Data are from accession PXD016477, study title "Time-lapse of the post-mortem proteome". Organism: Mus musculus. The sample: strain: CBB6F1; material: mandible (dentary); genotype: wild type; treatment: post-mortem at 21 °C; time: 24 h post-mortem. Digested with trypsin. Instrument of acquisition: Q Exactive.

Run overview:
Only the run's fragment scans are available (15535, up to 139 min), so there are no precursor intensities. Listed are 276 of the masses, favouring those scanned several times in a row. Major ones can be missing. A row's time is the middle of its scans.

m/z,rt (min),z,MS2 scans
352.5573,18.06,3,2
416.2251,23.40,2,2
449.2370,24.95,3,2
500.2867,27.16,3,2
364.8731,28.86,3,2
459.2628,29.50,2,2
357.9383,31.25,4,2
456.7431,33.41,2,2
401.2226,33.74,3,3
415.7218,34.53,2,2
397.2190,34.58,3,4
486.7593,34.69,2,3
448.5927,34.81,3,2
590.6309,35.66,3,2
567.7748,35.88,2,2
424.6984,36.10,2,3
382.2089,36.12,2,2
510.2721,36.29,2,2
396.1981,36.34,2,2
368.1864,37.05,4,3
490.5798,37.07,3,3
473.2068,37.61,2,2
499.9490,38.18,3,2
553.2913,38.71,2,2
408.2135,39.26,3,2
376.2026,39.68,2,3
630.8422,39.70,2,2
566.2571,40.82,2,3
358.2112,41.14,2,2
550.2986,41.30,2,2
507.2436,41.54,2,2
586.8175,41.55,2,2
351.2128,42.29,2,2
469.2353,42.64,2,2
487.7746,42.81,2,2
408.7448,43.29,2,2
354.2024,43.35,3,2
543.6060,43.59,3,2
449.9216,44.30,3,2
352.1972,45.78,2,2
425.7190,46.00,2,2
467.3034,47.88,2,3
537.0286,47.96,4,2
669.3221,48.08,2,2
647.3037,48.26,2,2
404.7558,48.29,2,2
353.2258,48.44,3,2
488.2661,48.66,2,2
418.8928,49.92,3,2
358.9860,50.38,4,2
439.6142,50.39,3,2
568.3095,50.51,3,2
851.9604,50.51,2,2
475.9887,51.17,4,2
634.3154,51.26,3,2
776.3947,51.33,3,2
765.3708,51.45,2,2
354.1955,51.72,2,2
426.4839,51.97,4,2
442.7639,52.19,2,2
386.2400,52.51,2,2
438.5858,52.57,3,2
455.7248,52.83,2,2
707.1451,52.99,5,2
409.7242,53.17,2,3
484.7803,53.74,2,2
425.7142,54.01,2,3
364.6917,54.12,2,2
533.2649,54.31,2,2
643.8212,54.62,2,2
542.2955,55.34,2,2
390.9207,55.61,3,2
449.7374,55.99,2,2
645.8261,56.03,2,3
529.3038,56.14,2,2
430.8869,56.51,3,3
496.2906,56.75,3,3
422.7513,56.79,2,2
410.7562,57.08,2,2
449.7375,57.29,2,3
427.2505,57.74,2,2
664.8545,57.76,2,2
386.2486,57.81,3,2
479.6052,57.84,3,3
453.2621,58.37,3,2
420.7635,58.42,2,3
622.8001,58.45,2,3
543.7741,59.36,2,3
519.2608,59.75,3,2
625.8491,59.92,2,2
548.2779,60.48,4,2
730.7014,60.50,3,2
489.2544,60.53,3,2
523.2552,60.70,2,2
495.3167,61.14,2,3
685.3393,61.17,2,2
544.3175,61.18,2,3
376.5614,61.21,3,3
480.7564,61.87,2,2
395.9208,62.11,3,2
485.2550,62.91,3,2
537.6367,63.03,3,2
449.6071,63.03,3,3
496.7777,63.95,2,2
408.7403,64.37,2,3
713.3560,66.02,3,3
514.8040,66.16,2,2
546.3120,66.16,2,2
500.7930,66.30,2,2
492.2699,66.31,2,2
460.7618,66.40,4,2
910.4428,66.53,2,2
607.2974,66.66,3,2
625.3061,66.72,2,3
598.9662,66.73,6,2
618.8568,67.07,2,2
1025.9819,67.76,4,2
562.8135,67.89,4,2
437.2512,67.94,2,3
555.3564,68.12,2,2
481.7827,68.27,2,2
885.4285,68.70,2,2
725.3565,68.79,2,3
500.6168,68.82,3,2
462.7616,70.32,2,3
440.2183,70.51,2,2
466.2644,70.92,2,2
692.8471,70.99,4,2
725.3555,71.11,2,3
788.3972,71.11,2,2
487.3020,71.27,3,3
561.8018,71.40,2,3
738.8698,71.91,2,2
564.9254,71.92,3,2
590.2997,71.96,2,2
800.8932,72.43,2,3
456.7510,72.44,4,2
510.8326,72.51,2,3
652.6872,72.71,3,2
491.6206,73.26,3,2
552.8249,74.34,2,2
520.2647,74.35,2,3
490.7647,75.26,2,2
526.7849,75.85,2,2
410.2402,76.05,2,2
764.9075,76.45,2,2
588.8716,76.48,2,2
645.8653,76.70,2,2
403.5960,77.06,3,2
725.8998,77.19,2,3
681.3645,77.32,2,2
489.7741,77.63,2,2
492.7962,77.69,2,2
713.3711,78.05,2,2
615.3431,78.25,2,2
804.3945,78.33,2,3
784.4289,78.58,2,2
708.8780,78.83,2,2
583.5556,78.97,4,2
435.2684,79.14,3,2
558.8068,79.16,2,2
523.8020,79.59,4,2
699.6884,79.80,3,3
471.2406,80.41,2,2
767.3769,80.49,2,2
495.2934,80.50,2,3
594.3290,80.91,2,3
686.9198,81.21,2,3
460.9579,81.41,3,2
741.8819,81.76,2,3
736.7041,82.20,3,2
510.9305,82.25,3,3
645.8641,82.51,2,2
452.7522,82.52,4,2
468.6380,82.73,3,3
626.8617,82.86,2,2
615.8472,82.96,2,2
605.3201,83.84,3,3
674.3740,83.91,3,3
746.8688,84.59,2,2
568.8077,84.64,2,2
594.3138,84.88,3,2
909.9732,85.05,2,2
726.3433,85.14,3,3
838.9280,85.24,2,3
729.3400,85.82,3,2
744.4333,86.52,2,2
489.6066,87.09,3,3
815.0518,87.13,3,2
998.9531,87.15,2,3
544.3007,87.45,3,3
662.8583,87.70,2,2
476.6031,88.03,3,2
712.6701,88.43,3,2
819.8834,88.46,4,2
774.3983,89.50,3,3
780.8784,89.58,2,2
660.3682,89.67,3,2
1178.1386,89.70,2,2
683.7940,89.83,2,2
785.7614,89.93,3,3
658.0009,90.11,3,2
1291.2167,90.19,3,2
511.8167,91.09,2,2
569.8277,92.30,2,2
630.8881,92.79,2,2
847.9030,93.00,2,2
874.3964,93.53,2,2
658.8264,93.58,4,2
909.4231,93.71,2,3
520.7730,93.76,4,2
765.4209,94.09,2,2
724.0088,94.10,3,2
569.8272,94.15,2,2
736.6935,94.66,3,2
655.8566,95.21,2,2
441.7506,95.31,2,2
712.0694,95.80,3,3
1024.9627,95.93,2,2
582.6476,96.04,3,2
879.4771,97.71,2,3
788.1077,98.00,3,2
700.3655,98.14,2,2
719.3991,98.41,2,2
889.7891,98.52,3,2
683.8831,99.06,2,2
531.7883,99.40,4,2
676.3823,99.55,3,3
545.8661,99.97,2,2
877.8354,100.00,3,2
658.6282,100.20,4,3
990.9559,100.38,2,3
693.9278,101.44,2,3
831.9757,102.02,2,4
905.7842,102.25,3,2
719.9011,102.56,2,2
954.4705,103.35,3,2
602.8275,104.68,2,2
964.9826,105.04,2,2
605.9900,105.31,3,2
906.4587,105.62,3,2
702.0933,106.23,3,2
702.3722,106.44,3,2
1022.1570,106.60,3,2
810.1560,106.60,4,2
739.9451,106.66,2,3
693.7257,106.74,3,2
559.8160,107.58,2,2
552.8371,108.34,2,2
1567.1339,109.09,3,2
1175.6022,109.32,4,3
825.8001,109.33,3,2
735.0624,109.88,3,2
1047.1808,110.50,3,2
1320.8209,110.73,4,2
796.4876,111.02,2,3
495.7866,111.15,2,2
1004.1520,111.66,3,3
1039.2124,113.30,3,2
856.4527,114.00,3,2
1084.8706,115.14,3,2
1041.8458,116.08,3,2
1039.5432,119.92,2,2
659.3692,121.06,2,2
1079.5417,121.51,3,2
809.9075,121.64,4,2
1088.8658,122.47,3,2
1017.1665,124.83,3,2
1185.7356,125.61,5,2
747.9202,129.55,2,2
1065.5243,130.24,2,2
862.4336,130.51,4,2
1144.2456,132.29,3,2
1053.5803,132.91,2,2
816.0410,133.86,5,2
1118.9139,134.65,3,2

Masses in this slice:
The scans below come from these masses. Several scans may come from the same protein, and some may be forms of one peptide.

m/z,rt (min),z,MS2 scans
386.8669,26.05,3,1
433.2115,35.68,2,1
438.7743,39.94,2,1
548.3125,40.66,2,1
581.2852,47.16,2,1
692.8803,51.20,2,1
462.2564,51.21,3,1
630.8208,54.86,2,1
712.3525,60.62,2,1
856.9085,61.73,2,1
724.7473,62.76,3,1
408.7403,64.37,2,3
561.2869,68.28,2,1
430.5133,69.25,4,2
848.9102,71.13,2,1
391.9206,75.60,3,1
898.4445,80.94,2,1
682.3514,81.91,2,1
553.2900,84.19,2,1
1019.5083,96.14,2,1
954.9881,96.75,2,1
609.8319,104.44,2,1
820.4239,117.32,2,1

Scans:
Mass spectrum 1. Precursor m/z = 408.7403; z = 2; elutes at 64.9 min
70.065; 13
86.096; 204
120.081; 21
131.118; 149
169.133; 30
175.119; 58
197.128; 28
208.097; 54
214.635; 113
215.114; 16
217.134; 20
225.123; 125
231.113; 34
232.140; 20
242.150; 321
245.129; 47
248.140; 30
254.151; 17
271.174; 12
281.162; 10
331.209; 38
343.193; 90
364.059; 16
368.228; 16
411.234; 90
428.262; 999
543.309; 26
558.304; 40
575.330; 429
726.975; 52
Plausible peptides:
1. LQFPVGR (confidence 0.99)
Annotated peaks: 70.065 = imm. P | 86.096 = imm. L/I | 120.081 = imm. F | 169.133 = int(PV-CO) | 175.119 = y1 | 197.128 = int(PV) | 214.635 = y4^2+ | 215.114 = y2-NH3 | 217.134 = int(FP-CO) | 225.123 = b2-NH3 | 232.140 = y2 | 242.150 = b2 | 245.129 = int(FP) | 254.151 = int(PVG) | 331.209 = y3 | 411.234 = y4-NH3 | 428.262 = y4 | 558.304 = y5-NH3 | 575.330 = y5

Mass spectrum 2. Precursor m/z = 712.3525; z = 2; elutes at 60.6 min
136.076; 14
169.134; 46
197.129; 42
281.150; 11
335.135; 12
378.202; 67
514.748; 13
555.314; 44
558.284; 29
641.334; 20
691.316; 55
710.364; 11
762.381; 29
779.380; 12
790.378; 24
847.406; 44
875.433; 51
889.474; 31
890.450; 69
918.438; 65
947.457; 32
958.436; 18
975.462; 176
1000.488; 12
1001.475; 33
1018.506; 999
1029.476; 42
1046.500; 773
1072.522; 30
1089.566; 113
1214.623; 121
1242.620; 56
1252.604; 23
Plausible peptides:
1. GNYAERVGAGAPVY (confidence 0.99)
Annotated peaks: 136.076 = imm. Y | 169.134 = int(PV-CO) | 197.129 = int(PV) | 281.150 = y2 | 335.135 = b3 | 378.202 = y3 | 514.748 = b11-H2O^2+ | 691.316 = b6 | 790.378 = b7 | 847.406 = b8 | 890.450 = a9 | 918.438 = b9 | 958.436 = b10-NH3 | 975.462 = b10 | 1018.506 = a11 | 1029.476 = b11-NH3 | 1046.500 = b11 | 1089.566 = y11 | 1214.623 = a13 | 1242.620 = b13

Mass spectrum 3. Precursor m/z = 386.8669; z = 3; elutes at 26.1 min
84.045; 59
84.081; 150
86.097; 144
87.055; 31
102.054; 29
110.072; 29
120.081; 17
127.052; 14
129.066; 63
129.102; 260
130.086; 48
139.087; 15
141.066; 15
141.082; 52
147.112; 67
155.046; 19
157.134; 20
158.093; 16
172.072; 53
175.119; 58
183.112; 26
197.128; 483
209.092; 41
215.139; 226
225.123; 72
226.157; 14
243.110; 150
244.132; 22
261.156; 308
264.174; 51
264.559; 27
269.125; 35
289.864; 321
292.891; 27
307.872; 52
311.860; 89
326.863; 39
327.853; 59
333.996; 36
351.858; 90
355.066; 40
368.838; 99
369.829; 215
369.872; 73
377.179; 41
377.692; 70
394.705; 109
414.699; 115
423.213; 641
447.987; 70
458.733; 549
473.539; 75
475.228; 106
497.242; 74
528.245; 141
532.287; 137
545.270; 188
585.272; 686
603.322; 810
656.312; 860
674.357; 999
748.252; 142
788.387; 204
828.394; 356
Plausible peptides:
1. ELAGNAARDNK (confidence 0.99)
Annotated peaks: 84.045 = imm. E-H2O | 84.081 = imm. K-NH3 | 86.097 = imm. L/I | 87.055 = imm. N | 102.054 = a1 | 129.066 = int(AG) | 129.102 = y1-H2O | 130.086 = y1-NH3 | 147.112 = y1 | 172.072 = int(GN) | 215.139 = a2 | 225.123 = b2-H2O | 243.110 = int(AGN) | 244.132 = y2-NH3 | 261.156 = y2 | 394.705 = y7^2+ | 414.699 = y8-NH3^2+ | 423.213 = y8^2+ | 458.733 = y9^2+ | 532.287 = y4 | 603.322 = y5 | 674.357 = y6 | 788.387 = y7 | 828.394 = y8-NH3

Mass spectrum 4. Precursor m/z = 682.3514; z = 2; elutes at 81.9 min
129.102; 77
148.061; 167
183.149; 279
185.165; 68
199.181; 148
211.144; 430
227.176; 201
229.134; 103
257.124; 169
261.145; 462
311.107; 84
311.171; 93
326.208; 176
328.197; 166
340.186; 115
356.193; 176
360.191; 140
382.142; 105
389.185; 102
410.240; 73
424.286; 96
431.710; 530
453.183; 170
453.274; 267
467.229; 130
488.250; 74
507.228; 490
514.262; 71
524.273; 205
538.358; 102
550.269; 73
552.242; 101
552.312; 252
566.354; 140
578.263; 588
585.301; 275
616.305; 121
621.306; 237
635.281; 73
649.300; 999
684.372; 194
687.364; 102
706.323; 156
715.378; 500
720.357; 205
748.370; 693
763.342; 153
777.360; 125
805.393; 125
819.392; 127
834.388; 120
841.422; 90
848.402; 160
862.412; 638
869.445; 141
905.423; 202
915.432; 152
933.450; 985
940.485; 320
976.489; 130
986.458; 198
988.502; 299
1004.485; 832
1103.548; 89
Plausible peptides:
1. VGAGAPVYM(+15.99)AAVLE (confidence 0.99)
Annotated peaks: 129.102 = a2 | 148.061 = y1 | 257.124 = int(GAGA) | 261.145 = y2 | 328.197 = a5 | 356.193 = b5 | 360.191 = int(PVY) | 382.142 = int(YM(+15.99)A) | 389.185 = int(M(+15.99)AAV) | 453.183 = int(YM(+15.99)AA) | 507.228 = int(PVYM(+15.99)) | 552.312 = b7 | 578.263 = int(PVYM(+15.99)A) | 649.300 = int(PVYM(+15.99)AA) | 715.378 = b8 | 862.412 = b9 | 915.432 = b10-H2O | 933.450 = b10 | 940.485 = b11-CH4SO | 976.489 = a11 | 1004.485 = b11 | 1103.548 = b12

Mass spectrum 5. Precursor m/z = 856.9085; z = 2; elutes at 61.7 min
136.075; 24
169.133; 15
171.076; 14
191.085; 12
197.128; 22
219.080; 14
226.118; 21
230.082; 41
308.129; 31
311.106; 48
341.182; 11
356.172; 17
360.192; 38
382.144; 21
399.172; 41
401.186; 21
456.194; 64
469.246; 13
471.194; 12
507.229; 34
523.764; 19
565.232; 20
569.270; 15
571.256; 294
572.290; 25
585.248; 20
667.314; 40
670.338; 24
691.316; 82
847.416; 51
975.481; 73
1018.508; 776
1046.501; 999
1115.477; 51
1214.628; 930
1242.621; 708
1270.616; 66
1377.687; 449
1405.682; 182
Compared with scan 2, this peptide measures about 289.11 Da heavier. Recurring here: scan 2's b6, b8, b10, b11 and b13. Moved by the same mass: that scan's y3 to 667.314 (y6 here).
Plausible peptides:
1. GNYAERVGAGAPVYM(+15.99)AA (confidence 0.90)
Annotated peaks: 136.075 = imm. Y | 169.133 = int(PV-CO) | 191.085 = int(M(+15.99)A-CO) | 197.128 = int(PV) | 219.080 = int(M(+15.99)A) | 226.118 = int(GAP) | 308.129 = y3 | 311.106 = int(YM(+15.99)) | 360.192 = int(PVY) | 382.144 = int(YM(+15.99)A) | 471.194 = y4 | 507.229 = int(PVYM(+15.99)) | 523.764 = b11^2+ | 572.290 = b12^2+ | 667.314 = y6 | 691.316 = b6 | 847.416 = b8 | 975.481 = b10 | 1018.508 = a11 | 1046.501 = b11 | 1214.628 = a13 | 1242.621 = b13 | 1377.687 = a14 | 1405.682 = b14

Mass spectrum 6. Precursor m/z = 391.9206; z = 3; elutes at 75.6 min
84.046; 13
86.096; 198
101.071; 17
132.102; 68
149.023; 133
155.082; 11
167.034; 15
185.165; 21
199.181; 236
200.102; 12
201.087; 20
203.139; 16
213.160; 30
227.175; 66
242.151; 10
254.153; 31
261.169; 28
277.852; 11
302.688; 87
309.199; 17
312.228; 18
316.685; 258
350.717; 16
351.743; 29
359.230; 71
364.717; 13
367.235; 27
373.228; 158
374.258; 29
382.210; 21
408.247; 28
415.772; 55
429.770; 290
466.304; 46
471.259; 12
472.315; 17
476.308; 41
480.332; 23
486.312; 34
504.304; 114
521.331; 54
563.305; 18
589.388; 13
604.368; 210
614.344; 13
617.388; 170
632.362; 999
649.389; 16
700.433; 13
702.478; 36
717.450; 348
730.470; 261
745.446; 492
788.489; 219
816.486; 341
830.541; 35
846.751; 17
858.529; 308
Plausible peptides:
1. IIPRHLQLAI (confidence 0.99)
Annotated peaks: 84.046 = imm. Q-NH3 | 86.096 = imm. L/I | 101.071 = imm. Q | 132.102 = y1 | 199.181 = a2 | 203.139 = y2 | 227.175 = b2 | 309.199 = b5^2+ | 429.770 = b7^2+ | 480.332 = b4 | 486.312 = b8^2+ | 504.304 = int(IPRH) | 617.388 = b5 | 632.362 = int(PRHLQ) | 702.478 = a6 | 730.470 = b6 | 745.446 = int(PRHLQL) | 830.541 = a7 | 858.529 = b7

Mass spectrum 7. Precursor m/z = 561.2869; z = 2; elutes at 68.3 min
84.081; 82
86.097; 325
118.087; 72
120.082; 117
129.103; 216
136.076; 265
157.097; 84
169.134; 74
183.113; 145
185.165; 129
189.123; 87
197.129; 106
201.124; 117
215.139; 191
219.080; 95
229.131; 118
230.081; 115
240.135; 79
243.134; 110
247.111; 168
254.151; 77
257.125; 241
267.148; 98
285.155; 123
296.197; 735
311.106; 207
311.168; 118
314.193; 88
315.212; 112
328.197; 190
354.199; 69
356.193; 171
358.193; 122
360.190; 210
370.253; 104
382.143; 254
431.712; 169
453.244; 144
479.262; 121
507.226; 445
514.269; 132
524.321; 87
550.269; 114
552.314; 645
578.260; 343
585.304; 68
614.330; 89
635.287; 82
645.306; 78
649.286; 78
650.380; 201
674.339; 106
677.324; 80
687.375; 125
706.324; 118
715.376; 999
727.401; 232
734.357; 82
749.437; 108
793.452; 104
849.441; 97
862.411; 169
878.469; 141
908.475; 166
Relative to scan 4, this peptide measures about 242.13 Da lighter. Recurring here: scan 4's b5, b7, b8 and b9.
Plausible peptides:
1. VGAGAPVYM(+15.99)AAV (confidence 0.99)
Annotated peaks: 118.087 = y1 | 129.103 = a2 | 136.076 = imm. Y | 157.097 = b2 | 189.123 = y2 | 257.125 = int(GAGA) | 267.148 = b4-H2O | 285.155 = b4 | 328.197 = a5 | 356.193 = b5 | 360.190 = int(PVY) | 382.143 = int(YM(+15.99)A) | 453.244 = b6 | 507.226 = int(PVYM(+15.99)) | 524.321 = a7 | 552.314 = b7 | 578.260 = int(PVYM(+15.99)A) | 715.376 = b8 | 862.411 = b9

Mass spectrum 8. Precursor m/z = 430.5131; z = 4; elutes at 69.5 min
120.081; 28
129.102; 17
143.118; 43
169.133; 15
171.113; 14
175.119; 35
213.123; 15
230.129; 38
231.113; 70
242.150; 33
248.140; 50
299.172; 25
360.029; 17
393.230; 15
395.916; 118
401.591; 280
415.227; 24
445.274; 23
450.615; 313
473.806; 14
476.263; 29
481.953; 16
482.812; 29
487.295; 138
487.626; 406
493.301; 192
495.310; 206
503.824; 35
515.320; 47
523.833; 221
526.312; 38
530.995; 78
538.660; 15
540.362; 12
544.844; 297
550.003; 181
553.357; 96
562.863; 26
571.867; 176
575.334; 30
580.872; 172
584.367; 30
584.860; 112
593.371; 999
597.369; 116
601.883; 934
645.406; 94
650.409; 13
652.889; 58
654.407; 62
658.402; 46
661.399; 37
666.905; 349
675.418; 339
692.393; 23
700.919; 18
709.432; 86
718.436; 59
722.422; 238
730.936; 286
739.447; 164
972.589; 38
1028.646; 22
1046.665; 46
Plausible peptides:
1. AGLQFPVGRVHRLLR (confidence 0.99)
Annotated peaks: 120.081 = imm. F | 143.118 = int(GL-CO) | 171.113 = int(GL) | 175.119 = y1 | 242.150 = b3 | 299.172 = int(GLQ) | 401.591 = y10^3+ | 450.615 = y11^3+ | 493.301 = y12^3+ | 495.310 = y8-NH3^2+ | 503.824 = y8^2+ | 530.995 = y13^3+ | 540.362 = y4-NH3 | 544.844 = y9-NH3^2+ | 550.003 = y14^3+ | 553.357 = y9^2+ | 593.371 = y10-NH3^2+ | 601.883 = y10^2+ | 666.905 = y11-NH3^2+ | 675.418 = y11^2+ | 730.936 = y12-NH3^2+ | 739.447 = y12^2+

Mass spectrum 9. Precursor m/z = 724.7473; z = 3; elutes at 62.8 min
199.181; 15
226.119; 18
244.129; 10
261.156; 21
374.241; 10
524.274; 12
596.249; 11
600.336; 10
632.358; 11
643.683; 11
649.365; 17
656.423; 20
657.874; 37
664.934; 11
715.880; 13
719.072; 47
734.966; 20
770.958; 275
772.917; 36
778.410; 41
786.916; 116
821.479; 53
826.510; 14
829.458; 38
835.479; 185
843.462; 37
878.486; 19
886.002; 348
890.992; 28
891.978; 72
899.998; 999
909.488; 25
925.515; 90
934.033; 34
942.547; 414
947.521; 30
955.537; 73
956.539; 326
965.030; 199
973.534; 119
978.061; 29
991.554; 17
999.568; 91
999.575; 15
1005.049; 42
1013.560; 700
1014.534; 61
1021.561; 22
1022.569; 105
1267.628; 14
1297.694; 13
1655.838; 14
Plausible peptides:
1. IIPRHLQLAIRNDEELNK (confidence 0.90)
Annotated peaks: 199.181 = a2 | 244.129 = y2-NH3 | 261.156 = y2 | 374.241 = y3 | 656.423 = b11^2+ | 719.072 = parent-NH3^3+ | 770.958 = b13^2+ | 835.479 = b14^2+ | 890.992 = b15-H2O^2+ | 899.998 = b15^2+ | 956.539 = b16^2+ | 965.030 = y16-NH3^2+ | 973.534 = y16^2+ | 1005.049 = b17-NH3^2+ | 1013.560 = b17^2+ | 1021.561 = y17-NH3^2+

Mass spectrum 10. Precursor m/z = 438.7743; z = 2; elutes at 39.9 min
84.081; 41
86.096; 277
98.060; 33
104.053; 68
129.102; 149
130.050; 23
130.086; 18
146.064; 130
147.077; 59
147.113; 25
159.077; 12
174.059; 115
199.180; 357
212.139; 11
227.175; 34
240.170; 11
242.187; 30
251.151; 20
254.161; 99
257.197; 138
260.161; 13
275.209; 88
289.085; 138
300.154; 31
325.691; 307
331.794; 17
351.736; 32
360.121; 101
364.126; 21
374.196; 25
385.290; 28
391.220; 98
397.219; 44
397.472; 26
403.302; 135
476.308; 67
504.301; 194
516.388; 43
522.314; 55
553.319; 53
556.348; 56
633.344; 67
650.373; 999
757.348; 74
Plausible peptides:
1. IIPRHLQ (confidence 0.80)
2. LLPRHLQ (confidence 0.15)
Annotated peaks, assuming the first: 86.096 = imm. L/I | 130.050 = y1-NH3 | 147.077 = y1 | 199.180 = a2 | 227.175 = b2 | 251.151 = int(HL) | 254.161 = int(PR) | 260.161 = y2 | 325.691 = y5^2+ | 391.220 = int(PRH) | 397.219 = y3 | 504.301 = int(IPRH) | 553.319 = y4 | 633.344 = y5-NH3 | 650.373 = y5

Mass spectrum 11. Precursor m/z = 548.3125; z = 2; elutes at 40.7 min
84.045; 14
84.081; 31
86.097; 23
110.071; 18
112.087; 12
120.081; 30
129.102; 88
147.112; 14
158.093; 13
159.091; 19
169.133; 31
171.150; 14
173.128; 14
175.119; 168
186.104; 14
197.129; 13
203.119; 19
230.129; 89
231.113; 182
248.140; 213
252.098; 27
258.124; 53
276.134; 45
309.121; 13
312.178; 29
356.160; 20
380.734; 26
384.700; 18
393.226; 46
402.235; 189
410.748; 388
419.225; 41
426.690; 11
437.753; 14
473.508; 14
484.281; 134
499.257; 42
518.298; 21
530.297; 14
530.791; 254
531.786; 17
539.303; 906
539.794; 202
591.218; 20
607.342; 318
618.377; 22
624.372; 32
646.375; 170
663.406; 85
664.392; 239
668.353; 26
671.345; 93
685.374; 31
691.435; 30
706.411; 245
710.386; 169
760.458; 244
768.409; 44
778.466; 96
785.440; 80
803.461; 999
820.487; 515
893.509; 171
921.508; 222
Plausible peptides:
1. QFPVGRVHR (confidence 0.99)
Annotated peaks: 84.045 = imm. Q-NH3 | 110.071 = imm. H | 112.087 = imm. R-NH3 | 120.081 = imm. F | 158.093 = y1-NH3 | 169.133 = int(PV-CO) | 175.119 = y1 | 197.129 = int(PV) | 248.140 = a2 | 258.124 = b2-H2O | 276.134 = b2 | 312.178 = y2 | 356.160 = b3-NH3 | 402.235 = y7-NH3^2+ | 410.748 = y7^2+ | 484.281 = y8^2+ | 539.303 = parent-H2O^2+ | 539.794 = parent-NH3^2+ | 607.342 = y5-NH3 | 624.372 = y5 | 646.375 = int(PVGRVH) | 668.353 = b6-NH3 | 685.374 = b6 | 706.411 = y6-NH3 | 803.461 = y7-NH3 | 820.487 = y7 | 893.509 = a8 | 921.508 = b8

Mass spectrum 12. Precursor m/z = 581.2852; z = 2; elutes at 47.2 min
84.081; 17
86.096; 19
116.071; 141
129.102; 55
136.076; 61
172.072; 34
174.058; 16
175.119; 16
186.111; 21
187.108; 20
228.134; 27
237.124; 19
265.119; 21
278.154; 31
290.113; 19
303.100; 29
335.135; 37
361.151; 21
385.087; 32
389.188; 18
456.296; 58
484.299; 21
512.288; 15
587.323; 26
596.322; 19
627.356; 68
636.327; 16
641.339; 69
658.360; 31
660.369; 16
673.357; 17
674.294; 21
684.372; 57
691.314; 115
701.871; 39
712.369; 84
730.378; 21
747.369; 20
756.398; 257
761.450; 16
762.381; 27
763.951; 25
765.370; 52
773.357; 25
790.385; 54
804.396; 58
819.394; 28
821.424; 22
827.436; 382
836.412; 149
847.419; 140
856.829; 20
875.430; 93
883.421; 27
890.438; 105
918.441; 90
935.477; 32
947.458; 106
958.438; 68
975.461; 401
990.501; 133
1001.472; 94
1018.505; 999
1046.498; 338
Compared with scan 2, this peptide measures about 262.13 Da lighter. Shared peaks include that scan's b3, b6, b7, b9, b10 and b11. Shifted by that mass: that scan's y3 to 116.071 (y1 here), y11 to 827.436 (y9 here).
Plausible peptides:
1. GNYAERVGAGAP (confidence 0.99)
Annotated peaks: 116.071 = y1 | 136.076 = imm. Y | 172.072 = b2 | 187.108 = y2 | 228.134 = int(VGA) | 335.135 = b3 | 627.356 = y7 | 674.294 = b6-NH3 | 691.314 = b6 | 756.398 = y8 | 773.357 = b7-NH3 | 790.385 = b7 | 827.436 = y9 | 918.441 = b9 | 958.438 = b10-NH3 | 975.461 = b10 | 990.501 = y10 | 1018.505 = a11 | 1046.498 = b11

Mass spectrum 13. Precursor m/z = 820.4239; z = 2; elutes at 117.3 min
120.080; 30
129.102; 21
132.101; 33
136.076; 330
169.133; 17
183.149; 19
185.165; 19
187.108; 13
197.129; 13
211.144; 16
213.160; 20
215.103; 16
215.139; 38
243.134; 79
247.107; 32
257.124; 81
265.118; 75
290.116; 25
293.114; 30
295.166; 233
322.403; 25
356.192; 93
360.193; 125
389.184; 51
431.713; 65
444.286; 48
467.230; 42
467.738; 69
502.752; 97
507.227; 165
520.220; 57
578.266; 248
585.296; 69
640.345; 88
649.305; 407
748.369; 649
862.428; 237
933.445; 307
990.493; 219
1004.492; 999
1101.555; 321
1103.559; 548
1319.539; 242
Against scan 4, this peptide measures about 276.14 Da heavier. The peaks in common include scan 4's b5, b9, b10, b11 and b12.
Plausible peptides:
1. VGAGAPVYM(+15.99)AAVLEYL (confidence 0.70)
2. VGAGAP(+15.99)VYMAAVLEYL (confidence 0.20)
Annotated peaks, assuming the first: 129.102 = a2 | 132.101 = y1 | 136.076 = imm. Y | 169.133 = int(PV-CO) | 185.165 = int(VL-CO) | 197.129 = int(PV) | 213.160 = int(VL) | 215.139 = int(LE-CO) | 243.134 = int(LE) | 257.124 = int(GAGA) | 265.118 = int(EY-CO) | 290.116 = int(M(+15.99)AA) | 293.114 = int(EY) | 295.166 = y2 | 356.192 = b5 | 360.193 = int(PVY) | 389.184 = int(M(+15.99)AAV) | 507.227 = int(PVYM(+15.99)) | 578.266 = int(PVYM(+15.99)A) | 649.305 = int(PVYM(+15.99)AA) | 862.428 = b9 | 933.445 = b10 | 1004.492 = b11 | 1103.559 = b12

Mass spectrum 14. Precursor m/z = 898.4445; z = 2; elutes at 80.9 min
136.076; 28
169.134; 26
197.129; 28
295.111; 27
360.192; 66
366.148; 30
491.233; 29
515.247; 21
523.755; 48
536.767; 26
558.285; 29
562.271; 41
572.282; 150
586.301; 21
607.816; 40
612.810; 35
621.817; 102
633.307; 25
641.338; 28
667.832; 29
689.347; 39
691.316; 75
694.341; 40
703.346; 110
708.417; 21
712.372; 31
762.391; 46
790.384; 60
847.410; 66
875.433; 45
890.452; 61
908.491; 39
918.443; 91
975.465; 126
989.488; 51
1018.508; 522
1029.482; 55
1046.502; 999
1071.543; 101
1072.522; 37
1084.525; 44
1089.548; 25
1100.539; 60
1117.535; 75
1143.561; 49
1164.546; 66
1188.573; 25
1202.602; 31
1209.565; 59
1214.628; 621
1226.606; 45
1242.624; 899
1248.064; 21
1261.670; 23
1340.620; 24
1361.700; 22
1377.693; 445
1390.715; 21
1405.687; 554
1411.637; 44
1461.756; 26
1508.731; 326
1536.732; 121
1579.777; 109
Compared with scan 2, the neutral mass is about 372.18 Da heavier. Shared peaks include that scan's b6, b7, b8, b9, b10, b11 and b13. Shifted by that mass: scan 2's y11 to 1461.756 (y15 here).
Plausible peptides:
1. GNYAERVGAGAPVYMAAV (confidence 0.99)
Annotated peaks: 136.076 = imm. Y | 169.134 = int(PV-CO) | 197.129 = int(PV) | 295.111 = int(YM) | 360.192 = int(PVY) | 366.148 = int(YMA) | 491.233 = int(PVYM) | 515.247 = b11-NH3^2+ | 523.755 = b11^2+ | 562.271 = int(PVYMA) | 572.282 = b12^2+ | 612.810 = b13-H2O^2+ | 621.817 = b13^2+ | 633.307 = int(PVYMAA) | 691.316 = b6 | 694.341 = b14-H2O^2+ | 703.346 = b14^2+ | 762.391 = a7 | 790.384 = b7 | 847.410 = b8 | 890.452 = a9 | 918.443 = b9 | 975.465 = b10 | 1018.508 = a11 | 1029.482 = b11-NH3 | 1046.502 = b11 | 1143.561 = b12 | 1214.628 = a13 | 1242.624 = b13 | 1261.670 = y13 | 1377.693 = a14 | 1390.715 = y14 | 1405.687 = b14 | 1461.756 = y15 | 1508.731 = a15 | 1536.732 = b15

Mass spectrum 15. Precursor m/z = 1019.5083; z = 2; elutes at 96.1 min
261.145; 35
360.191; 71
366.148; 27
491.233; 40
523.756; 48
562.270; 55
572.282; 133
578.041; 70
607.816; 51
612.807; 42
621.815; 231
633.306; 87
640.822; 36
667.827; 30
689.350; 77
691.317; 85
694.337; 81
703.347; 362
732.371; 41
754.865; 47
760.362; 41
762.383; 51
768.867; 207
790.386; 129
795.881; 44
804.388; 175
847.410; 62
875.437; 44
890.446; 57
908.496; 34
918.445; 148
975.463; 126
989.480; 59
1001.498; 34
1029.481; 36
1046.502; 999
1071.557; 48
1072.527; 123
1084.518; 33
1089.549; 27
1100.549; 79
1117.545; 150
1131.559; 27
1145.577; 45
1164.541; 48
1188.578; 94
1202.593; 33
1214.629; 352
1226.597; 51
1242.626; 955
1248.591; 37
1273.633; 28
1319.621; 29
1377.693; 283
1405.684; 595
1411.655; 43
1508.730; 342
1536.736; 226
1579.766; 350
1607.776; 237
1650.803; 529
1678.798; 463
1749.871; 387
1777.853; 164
Against scan 14, the neutral mass is about 242.13 Da heavier. Shared peaks include scan 14's b11, b11^2+, b12^2+, b13, b13^2+, b14, b14^2+ and b15.
Plausible peptides:
1. GNYAERVGAGAPVYMAAVLE (confidence 0.95)
Annotated peaks: 261.145 = y2 | 360.191 = int(PVY) | 366.148 = int(YMA) | 491.233 = int(PVYM) | 523.756 = b11^2+ | 562.270 = int(PVYMA) | 572.282 = b12^2+ | 612.807 = b13-H2O^2+ | 621.815 = b13^2+ | 633.306 = int(PVYMAA) | 691.317 = b6 | 694.337 = b14-H2O^2+ | 703.347 = b14^2+ | 760.362 = b15-NH3^2+ | 768.867 = b15^2+ | 790.386 = b7 | 795.881 = b16-NH3^2+ | 804.388 = b16^2+ | 847.410 = b8 | 890.446 = a9 | 918.445 = b9 | 975.463 = b10 | 1029.481 = b11-NH3 | 1046.502 = b11 | 1214.629 = a13 | 1242.626 = b13 | 1377.693 = a14 | 1405.684 = b14 | 1508.730 = a15 | 1536.736 = b15 | 1579.766 = a16 | 1607.776 = b16 | 1650.803 = a17 | 1678.798 = b17

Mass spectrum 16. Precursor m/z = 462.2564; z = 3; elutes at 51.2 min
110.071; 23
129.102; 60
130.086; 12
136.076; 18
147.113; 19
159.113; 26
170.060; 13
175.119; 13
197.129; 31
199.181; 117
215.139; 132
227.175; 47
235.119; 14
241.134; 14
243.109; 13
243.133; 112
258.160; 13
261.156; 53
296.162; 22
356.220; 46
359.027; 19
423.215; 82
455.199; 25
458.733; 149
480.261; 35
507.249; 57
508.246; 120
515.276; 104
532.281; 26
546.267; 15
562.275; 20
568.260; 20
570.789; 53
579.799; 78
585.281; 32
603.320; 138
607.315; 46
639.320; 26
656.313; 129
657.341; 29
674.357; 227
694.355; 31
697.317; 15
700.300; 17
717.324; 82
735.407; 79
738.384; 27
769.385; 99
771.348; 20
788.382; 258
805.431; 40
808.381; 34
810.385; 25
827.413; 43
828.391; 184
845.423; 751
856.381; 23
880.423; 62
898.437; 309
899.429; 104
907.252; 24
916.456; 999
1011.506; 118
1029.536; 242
Against scan 3, this peptide measures about 226.17 Da heavier. The peaks in common include that scan's y1, y2, y4, y5, y6, y8^2+ and y9^2+.
Plausible peptides:
1. ILELAGNAARDNK (confidence 0.99)
Annotated peaks: 129.102 = y1-H2O | 130.086 = y1-NH3 | 147.113 = y1 | 199.181 = a2 | 215.139 = int(LE-CO) | 227.175 = b2 | 243.109 = int(AGN) | 243.133 = int(LE) | 261.156 = y2 | 356.220 = b3 | 423.215 = y8^2+ | 458.733 = y9^2+ | 515.276 = y10^2+ | 532.281 = y4 | 570.789 = y11-H2O^2+ | 579.799 = y11^2+ | 603.320 = y5 | 657.341 = y6-NH3 | 674.357 = y6 | 827.413 = y8-H2O | 828.391 = y8-NH3 | 845.423 = y8 | 898.437 = y9-H2O | 899.429 = y9-NH3 | 916.456 = y9 | 1029.536 = y10

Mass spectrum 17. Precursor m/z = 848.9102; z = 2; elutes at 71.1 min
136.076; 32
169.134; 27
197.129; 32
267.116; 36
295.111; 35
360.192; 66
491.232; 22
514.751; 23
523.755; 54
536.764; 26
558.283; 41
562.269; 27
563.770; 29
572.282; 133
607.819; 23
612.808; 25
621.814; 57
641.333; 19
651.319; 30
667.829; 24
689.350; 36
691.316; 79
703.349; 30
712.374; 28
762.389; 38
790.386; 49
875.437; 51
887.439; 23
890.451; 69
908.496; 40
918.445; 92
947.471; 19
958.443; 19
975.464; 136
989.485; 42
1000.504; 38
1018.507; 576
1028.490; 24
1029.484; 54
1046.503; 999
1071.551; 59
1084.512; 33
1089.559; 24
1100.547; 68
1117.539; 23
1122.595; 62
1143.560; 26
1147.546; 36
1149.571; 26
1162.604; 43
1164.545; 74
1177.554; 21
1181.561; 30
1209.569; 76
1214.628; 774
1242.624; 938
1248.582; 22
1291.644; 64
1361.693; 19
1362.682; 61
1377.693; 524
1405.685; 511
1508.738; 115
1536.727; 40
Relative to scan 5, the neutral mass is about 16.00 Da lighter. Recurring here: scan 5's b6, b10, b11, b11^2+, b12^2+, b13 and b14. Shifted by that mass: scan 5's y6 to 651.319.
Plausible peptides:
1. GNYAERVGAGAPVYMAA (confidence 0.99)
Annotated peaks: 136.076 = imm. Y | 169.134 = int(PV-CO) | 197.129 = int(PV) | 267.116 = int(YM-CO) | 295.111 = int(YM) | 360.192 = int(PVY) | 491.232 = int(PVYM) | 514.751 = b11-H2O^2+ | 523.755 = b11^2+ | 562.269 = int(PVYMA) | 563.770 = b12-NH3^2+ | 572.282 = b12^2+ | 612.808 = b13-H2O^2+ | 621.814 = b13^2+ | 651.319 = y6 | 691.316 = b6 | 703.349 = b14^2+ | 762.389 = a7 | 790.386 = b7 | 890.451 = a9 | 918.445 = b9 | 947.471 = a10 | 958.443 = b10-NH3 | 975.464 = b10 | 1018.507 = a11 | 1028.490 = b11-H2O | 1029.484 = b11-NH3 | 1046.503 = b11 | 1143.560 = b12 | 1162.604 = y12 | 1214.628 = a13 | 1242.624 = b13 | 1291.644 = y13 | 1362.682 = y14 | 1377.693 = a14 | 1405.685 = b14 | 1508.738 = a15 | 1536.727 = b15

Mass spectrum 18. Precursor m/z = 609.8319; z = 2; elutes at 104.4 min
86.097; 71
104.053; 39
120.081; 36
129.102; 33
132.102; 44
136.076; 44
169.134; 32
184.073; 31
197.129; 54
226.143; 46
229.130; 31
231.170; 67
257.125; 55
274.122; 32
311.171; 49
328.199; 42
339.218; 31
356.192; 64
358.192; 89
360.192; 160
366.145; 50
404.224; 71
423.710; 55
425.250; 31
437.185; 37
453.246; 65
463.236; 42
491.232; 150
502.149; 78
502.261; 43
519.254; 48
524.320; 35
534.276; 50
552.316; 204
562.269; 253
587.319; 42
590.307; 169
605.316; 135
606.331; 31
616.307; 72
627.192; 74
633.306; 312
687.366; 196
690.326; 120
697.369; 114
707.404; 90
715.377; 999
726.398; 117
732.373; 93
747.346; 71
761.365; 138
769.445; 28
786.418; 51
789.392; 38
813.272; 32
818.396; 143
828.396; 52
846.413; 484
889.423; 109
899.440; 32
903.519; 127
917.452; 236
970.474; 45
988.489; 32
Relative to scan 7, the neutral mass is about 97.09 Da heavier. Shared peaks include that scan's b5, b6, b7 and b8.
Plausible peptides:
1. VGAGAPVYMAAVL (confidence 0.99)
Annotated peaks: 86.097 = imm. L/I | 104.053 = imm. M | 129.102 = a2 | 132.102 = y1 | 136.076 = imm. Y | 169.134 = int(PV-CO) | 197.129 = int(PV) | 231.170 = y2 | 257.125 = int(GAGA) | 274.122 = int(MAA) | 328.199 = a5 | 356.192 = b5 | 360.192 = int(PVY) | 366.145 = int(YMA) | 425.250 = a6 | 437.185 = int(YMAA) | 453.246 = b6 | 491.232 = int(PVYM) | 524.320 = a7 | 552.316 = b7 | 562.269 = int(PVYMA) | 633.306 = int(PVYMAA) | 697.369 = b8-H2O | 715.377 = b8 | 828.396 = b9-H2O | 846.413 = b9 | 899.440 = b10-H2O | 917.452 = b10 | 970.474 = b11-H2O | 988.489 = b11

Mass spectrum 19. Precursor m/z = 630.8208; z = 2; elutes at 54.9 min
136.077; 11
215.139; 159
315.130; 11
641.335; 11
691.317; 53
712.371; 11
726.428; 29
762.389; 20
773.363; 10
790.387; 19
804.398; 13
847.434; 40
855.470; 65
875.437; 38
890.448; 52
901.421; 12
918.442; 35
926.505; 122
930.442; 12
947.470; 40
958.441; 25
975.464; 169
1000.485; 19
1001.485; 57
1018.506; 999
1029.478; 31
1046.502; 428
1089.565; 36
Against scan 12, the neutral mass is about 99.07 Da heavier. The peaks in common include that scan's b6, b7, b9, b10 and b11. Moved by the same mass: that scan's y1 to 215.139 (y2 here), y7 to 726.428 (y8 here), y8 to 855.470 (y9 here), y9 to 926.505 (y10 here), y10 to 1089.565 (y11 here).
Plausible peptides:
1. GNYAERVGAGAPV (confidence 0.99)
Annotated peaks: 136.077 = imm. Y | 215.139 = y2 | 691.317 = b6 | 726.428 = y8 | 762.389 = a7 | 773.363 = b7-NH3 | 790.387 = b7 | 855.470 = y9 | 890.448 = a9 | 901.421 = b9-NH3 | 918.442 = b9 | 926.505 = y10 | 947.470 = a10 | 958.441 = b10-NH3 | 975.464 = b10 | 1018.506 = a11 | 1029.478 = b11-NH3 | 1046.502 = b11 | 1089.565 = y11

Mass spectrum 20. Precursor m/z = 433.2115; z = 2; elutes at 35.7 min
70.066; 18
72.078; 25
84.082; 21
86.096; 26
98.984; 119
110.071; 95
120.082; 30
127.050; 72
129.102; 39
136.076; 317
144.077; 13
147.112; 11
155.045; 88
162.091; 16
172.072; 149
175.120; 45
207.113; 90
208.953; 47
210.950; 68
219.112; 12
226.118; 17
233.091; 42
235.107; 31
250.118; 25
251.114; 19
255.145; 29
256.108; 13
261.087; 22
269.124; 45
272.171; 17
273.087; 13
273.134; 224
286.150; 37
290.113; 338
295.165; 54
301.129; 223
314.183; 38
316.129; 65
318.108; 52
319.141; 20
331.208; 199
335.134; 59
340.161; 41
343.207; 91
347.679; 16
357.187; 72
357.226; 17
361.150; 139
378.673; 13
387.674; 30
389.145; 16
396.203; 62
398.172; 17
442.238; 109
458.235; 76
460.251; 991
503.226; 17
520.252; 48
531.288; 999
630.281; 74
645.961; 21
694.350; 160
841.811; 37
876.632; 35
Relative to scan 12, the neutral mass is about 296.15 Da lighter. The peaks in common include scan 12's b2 and b3. Moved by the same mass: that scan's y7 to 331.208 (y3 here), y8 to 460.251 (y4 here), y9 to 531.288 (y5 here), y10 to 694.350 (y6 here).
Plausible peptides:
1. GNYAERVG (confidence 0.95)
Annotated peaks: 136.076 = imm. Y | 144.077 = a2 | 155.045 = b2-NH3 | 172.072 = b2 | 207.113 = int(YA-CO) | 235.107 = int(YA) | 286.150 = int(ER) | 314.183 = y3-NH3 | 318.108 = b3-NH3 | 331.208 = y3 | 335.134 = b3 | 347.679 = y6^2+ | 357.187 = int(AER) | 389.145 = b4-NH3 | 442.238 = y4-H2O | 460.251 = y4 | 520.252 = int(YAER) | 531.288 = y5 | 694.350 = y6

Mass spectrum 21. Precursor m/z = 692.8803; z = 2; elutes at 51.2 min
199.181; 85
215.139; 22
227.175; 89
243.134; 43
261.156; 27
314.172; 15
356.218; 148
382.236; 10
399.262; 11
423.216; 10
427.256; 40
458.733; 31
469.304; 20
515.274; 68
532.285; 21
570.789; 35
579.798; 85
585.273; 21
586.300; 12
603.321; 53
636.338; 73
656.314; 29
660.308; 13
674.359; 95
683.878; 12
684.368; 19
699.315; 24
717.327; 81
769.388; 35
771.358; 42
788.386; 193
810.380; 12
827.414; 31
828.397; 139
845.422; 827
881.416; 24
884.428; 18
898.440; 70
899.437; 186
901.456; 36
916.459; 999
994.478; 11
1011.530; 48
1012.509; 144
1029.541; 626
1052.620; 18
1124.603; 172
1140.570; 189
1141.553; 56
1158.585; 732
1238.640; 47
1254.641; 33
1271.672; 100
The same neutral mass as scan 16, in a different charge state and at about the same time. Shared peaks include scan 16's y6, y8, y8^2+, y9, y9^2+, y10, y10^2+ and y11^2+.
Plausible peptides:
1. ILELAGNAARDNK (confidence 0.99)
Annotated peaks: 199.181 = a2 | 215.139 = int(LE-CO) | 227.175 = b2 | 243.134 = int(LE) | 261.156 = y2 | 314.172 = int(ELA) | 356.218 = b3 | 423.216 = y8^2+ | 427.256 = int(LELA) | 458.733 = y9^2+ | 469.304 = b4 | 515.274 = y10^2+ | 532.285 = y4 | 570.789 = y11-H2O^2+ | 579.798 = y11^2+ | 586.300 = y5-NH3 | 603.321 = y5 | 636.338 = y12^2+ | 674.359 = y6 | 683.878 = parent-H2O^2+ | 684.368 = parent-NH3^2+ | 827.414 = y8-H2O | 828.397 = y8-NH3 | 845.422 = y8 | 898.440 = y9-H2O | 899.437 = y9-NH3 | 916.459 = y9 | 1011.530 = y10-H2O | 1012.509 = y10-NH3 | 1029.541 = y10 | 1124.603 = b11 | 1140.570 = y11-H2O | 1141.553 = y11-NH3 | 1158.585 = y11 | 1238.640 = b12 | 1254.641 = y12-NH3 | 1271.672 = y12

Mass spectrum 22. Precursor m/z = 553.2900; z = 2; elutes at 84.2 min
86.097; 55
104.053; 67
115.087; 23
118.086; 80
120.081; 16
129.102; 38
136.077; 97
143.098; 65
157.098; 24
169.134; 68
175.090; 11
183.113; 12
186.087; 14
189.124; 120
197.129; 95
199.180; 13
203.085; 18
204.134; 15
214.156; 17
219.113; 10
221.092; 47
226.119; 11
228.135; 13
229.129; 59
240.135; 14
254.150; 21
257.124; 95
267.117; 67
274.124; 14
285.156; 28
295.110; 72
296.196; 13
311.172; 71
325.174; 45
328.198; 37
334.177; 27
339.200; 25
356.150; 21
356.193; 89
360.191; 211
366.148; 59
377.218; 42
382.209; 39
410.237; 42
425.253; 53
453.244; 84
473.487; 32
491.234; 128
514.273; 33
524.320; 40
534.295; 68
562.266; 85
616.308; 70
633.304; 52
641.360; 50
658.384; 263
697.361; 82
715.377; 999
Against scan 7, this peptide measures about 15.99 Da lighter. Recurring here: scan 7's b2, b4, b5, b6, b8, y1 and y2.
Plausible peptides:
1. VGAGAPVYMAAV (confidence 0.99)
Annotated peaks: 104.053 = imm. M | 118.086 = y1 | 129.102 = a2 | 136.077 = imm. Y | 157.098 = b2 | 169.134 = int(PV-CO) | 175.090 = int(MA-CO) | 186.087 = int(GAG) | 189.124 = y2 | 197.129 = int(PV) | 203.085 = int(MA) | 226.119 = int(GAP) | 228.135 = b3 | 257.124 = int(GAGA) | 267.117 = int(YM-CO) | 274.124 = int(MAA) | 285.156 = b4 | 295.110 = int(YM) | 328.198 = a5 | 356.193 = b5 | 360.191 = int(PVY) | 366.148 = int(YMA) | 425.253 = a6 | 453.244 = b6 | 491.234 = int(PVYM) | 562.266 = int(PVYMA) | 633.304 = int(PVYMAA) | 697.361 = b8-H2O | 715.377 = b8

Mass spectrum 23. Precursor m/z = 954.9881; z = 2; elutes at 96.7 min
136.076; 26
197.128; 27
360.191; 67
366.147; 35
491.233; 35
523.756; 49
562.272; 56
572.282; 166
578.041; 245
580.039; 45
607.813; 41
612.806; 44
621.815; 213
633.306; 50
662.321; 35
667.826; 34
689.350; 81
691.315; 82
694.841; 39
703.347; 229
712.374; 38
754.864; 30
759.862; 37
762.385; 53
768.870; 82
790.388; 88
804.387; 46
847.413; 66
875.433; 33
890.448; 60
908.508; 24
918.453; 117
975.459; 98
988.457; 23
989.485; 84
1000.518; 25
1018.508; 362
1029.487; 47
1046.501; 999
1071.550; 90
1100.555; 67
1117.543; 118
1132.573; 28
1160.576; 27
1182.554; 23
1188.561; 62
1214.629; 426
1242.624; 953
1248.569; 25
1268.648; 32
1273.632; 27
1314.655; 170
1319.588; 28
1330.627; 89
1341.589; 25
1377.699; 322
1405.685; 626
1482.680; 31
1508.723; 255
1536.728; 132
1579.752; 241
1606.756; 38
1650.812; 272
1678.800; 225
Compared with scan 14, this peptide measures about 113.09 Da heavier. Shared peaks include scan 14's b11, b11^2+, b12^2+, b13, b13^2+, b14, b14^2+ and b15.
Plausible peptides:
1. GNYAERVGAGAPVYMAAVL (confidence 0.98)
Annotated peaks: 136.076 = imm. Y | 197.128 = int(PV) | 360.191 = int(PVY) | 366.147 = int(YMA) | 491.233 = int(PVYM) | 523.756 = b11^2+ | 562.272 = int(PVYMA) | 572.282 = b12^2+ | 612.806 = b13-H2O^2+ | 621.815 = b13^2+ | 633.306 = int(PVYMAA) | 691.315 = b6 | 694.841 = b14-NH3^2+ | 703.347 = b14^2+ | 759.862 = b15-H2O^2+ | 762.385 = a7 | 768.870 = b15^2+ | 790.388 = b7 | 804.387 = b16^2+ | 847.413 = b8 | 890.448 = a9 | 918.453 = b9 | 975.459 = b10 | 1018.508 = a11 | 1029.487 = b11-NH3 | 1046.501 = b11 | 1214.629 = a13 | 1242.624 = b13 | 1377.699 = a14 | 1405.685 = b14 | 1536.728 = b15 | 1650.812 = a17 | 1678.800 = b17

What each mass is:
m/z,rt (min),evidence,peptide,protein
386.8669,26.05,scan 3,ELAGNAARDNK,Hist2h2aa1 (or a close relative)
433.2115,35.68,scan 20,GNYAERVG,Hist2h2aa1 (or a close relative)
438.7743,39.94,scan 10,IIPRHLQ (I or L uncertain),Hist2h2aa1 (or a close relative)
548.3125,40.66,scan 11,QFPVGRVHR,Hist2h2aa1 (or a close relative)
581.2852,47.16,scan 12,GNYAERVGAGAP,Hist2h2aa1 (or a close relative)
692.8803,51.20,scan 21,ILELAGNAARDNK,Hist2h2aa1 (or a close relative)
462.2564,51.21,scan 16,ILELAGNAARDNK,Hist2h2aa1 (or a close relative)
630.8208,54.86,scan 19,GNYAERVGAGAPV,Hist2h2aa1 (or a close relative)
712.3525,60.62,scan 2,GNYAERVGAGAPVY,Hist2h2aa1 (or a close relative)
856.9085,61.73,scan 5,GNYAERVGAGAPVYM(+15.99)AA,Hist2h2aa1 (or a close relative)
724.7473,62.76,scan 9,IIPRHLQLAIRNDEELNK,Hist2h2aa1 (or a close relative)
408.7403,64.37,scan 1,LQFPVGR,Hist2h2aa1 (or a close relative)
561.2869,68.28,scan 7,VGAGAPVYM(+15.99)AAV,Hist2h2aa1 (or a close relative)
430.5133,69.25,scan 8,AGLQFPVGRVHRLLR,Hist2h2aa1 (or a close relative)
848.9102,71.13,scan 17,GNYAERVGAGAPVYMAA,Hist2h2aa1 (or a close relative)
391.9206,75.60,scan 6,IIPRHLQLAI,Hist2h2aa1 (or a close relative)
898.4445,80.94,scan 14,GNYAERVGAGAPVYMAAV,Hist2h2aa1 (or a close relative)
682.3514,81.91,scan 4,VGAGAPVYM(+15.99)AAVLE,Hist2h2aa1 (or a close relative)
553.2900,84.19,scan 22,VGAGAPVYMAAV,Hist2h2aa1 (or a close relative)
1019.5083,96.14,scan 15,GNYAERVGAGAPVYMAAVLE,Hist2h2aa1 (or a close relative)
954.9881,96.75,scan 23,GNYAERVGAGAPVYMAAVL,Hist2h2aa1 (or a close relative)
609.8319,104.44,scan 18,VGAGAPVYMAAVL,Hist2h2aa1 (or a close relative)
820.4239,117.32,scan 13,VGAGAPVYM(+15.99)AAVLEYL (site uncertain),Hist2h2aa1 (or a close relative)

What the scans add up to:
- Scans 1, 2, 3, 4, 5, 6, 7, 8, 9, 10, 11, 12, 13, 14, 15, 16, 17, 18, 19, 20, 21, 22 and 23: 20 peptides of Histone H2A type 2-A (Hist2h2aa1, Q6GSS7). These scans cover residues 22-36, 38-59, 63-75 and 79-96 of its 130 residues. Each could also come from a close relative.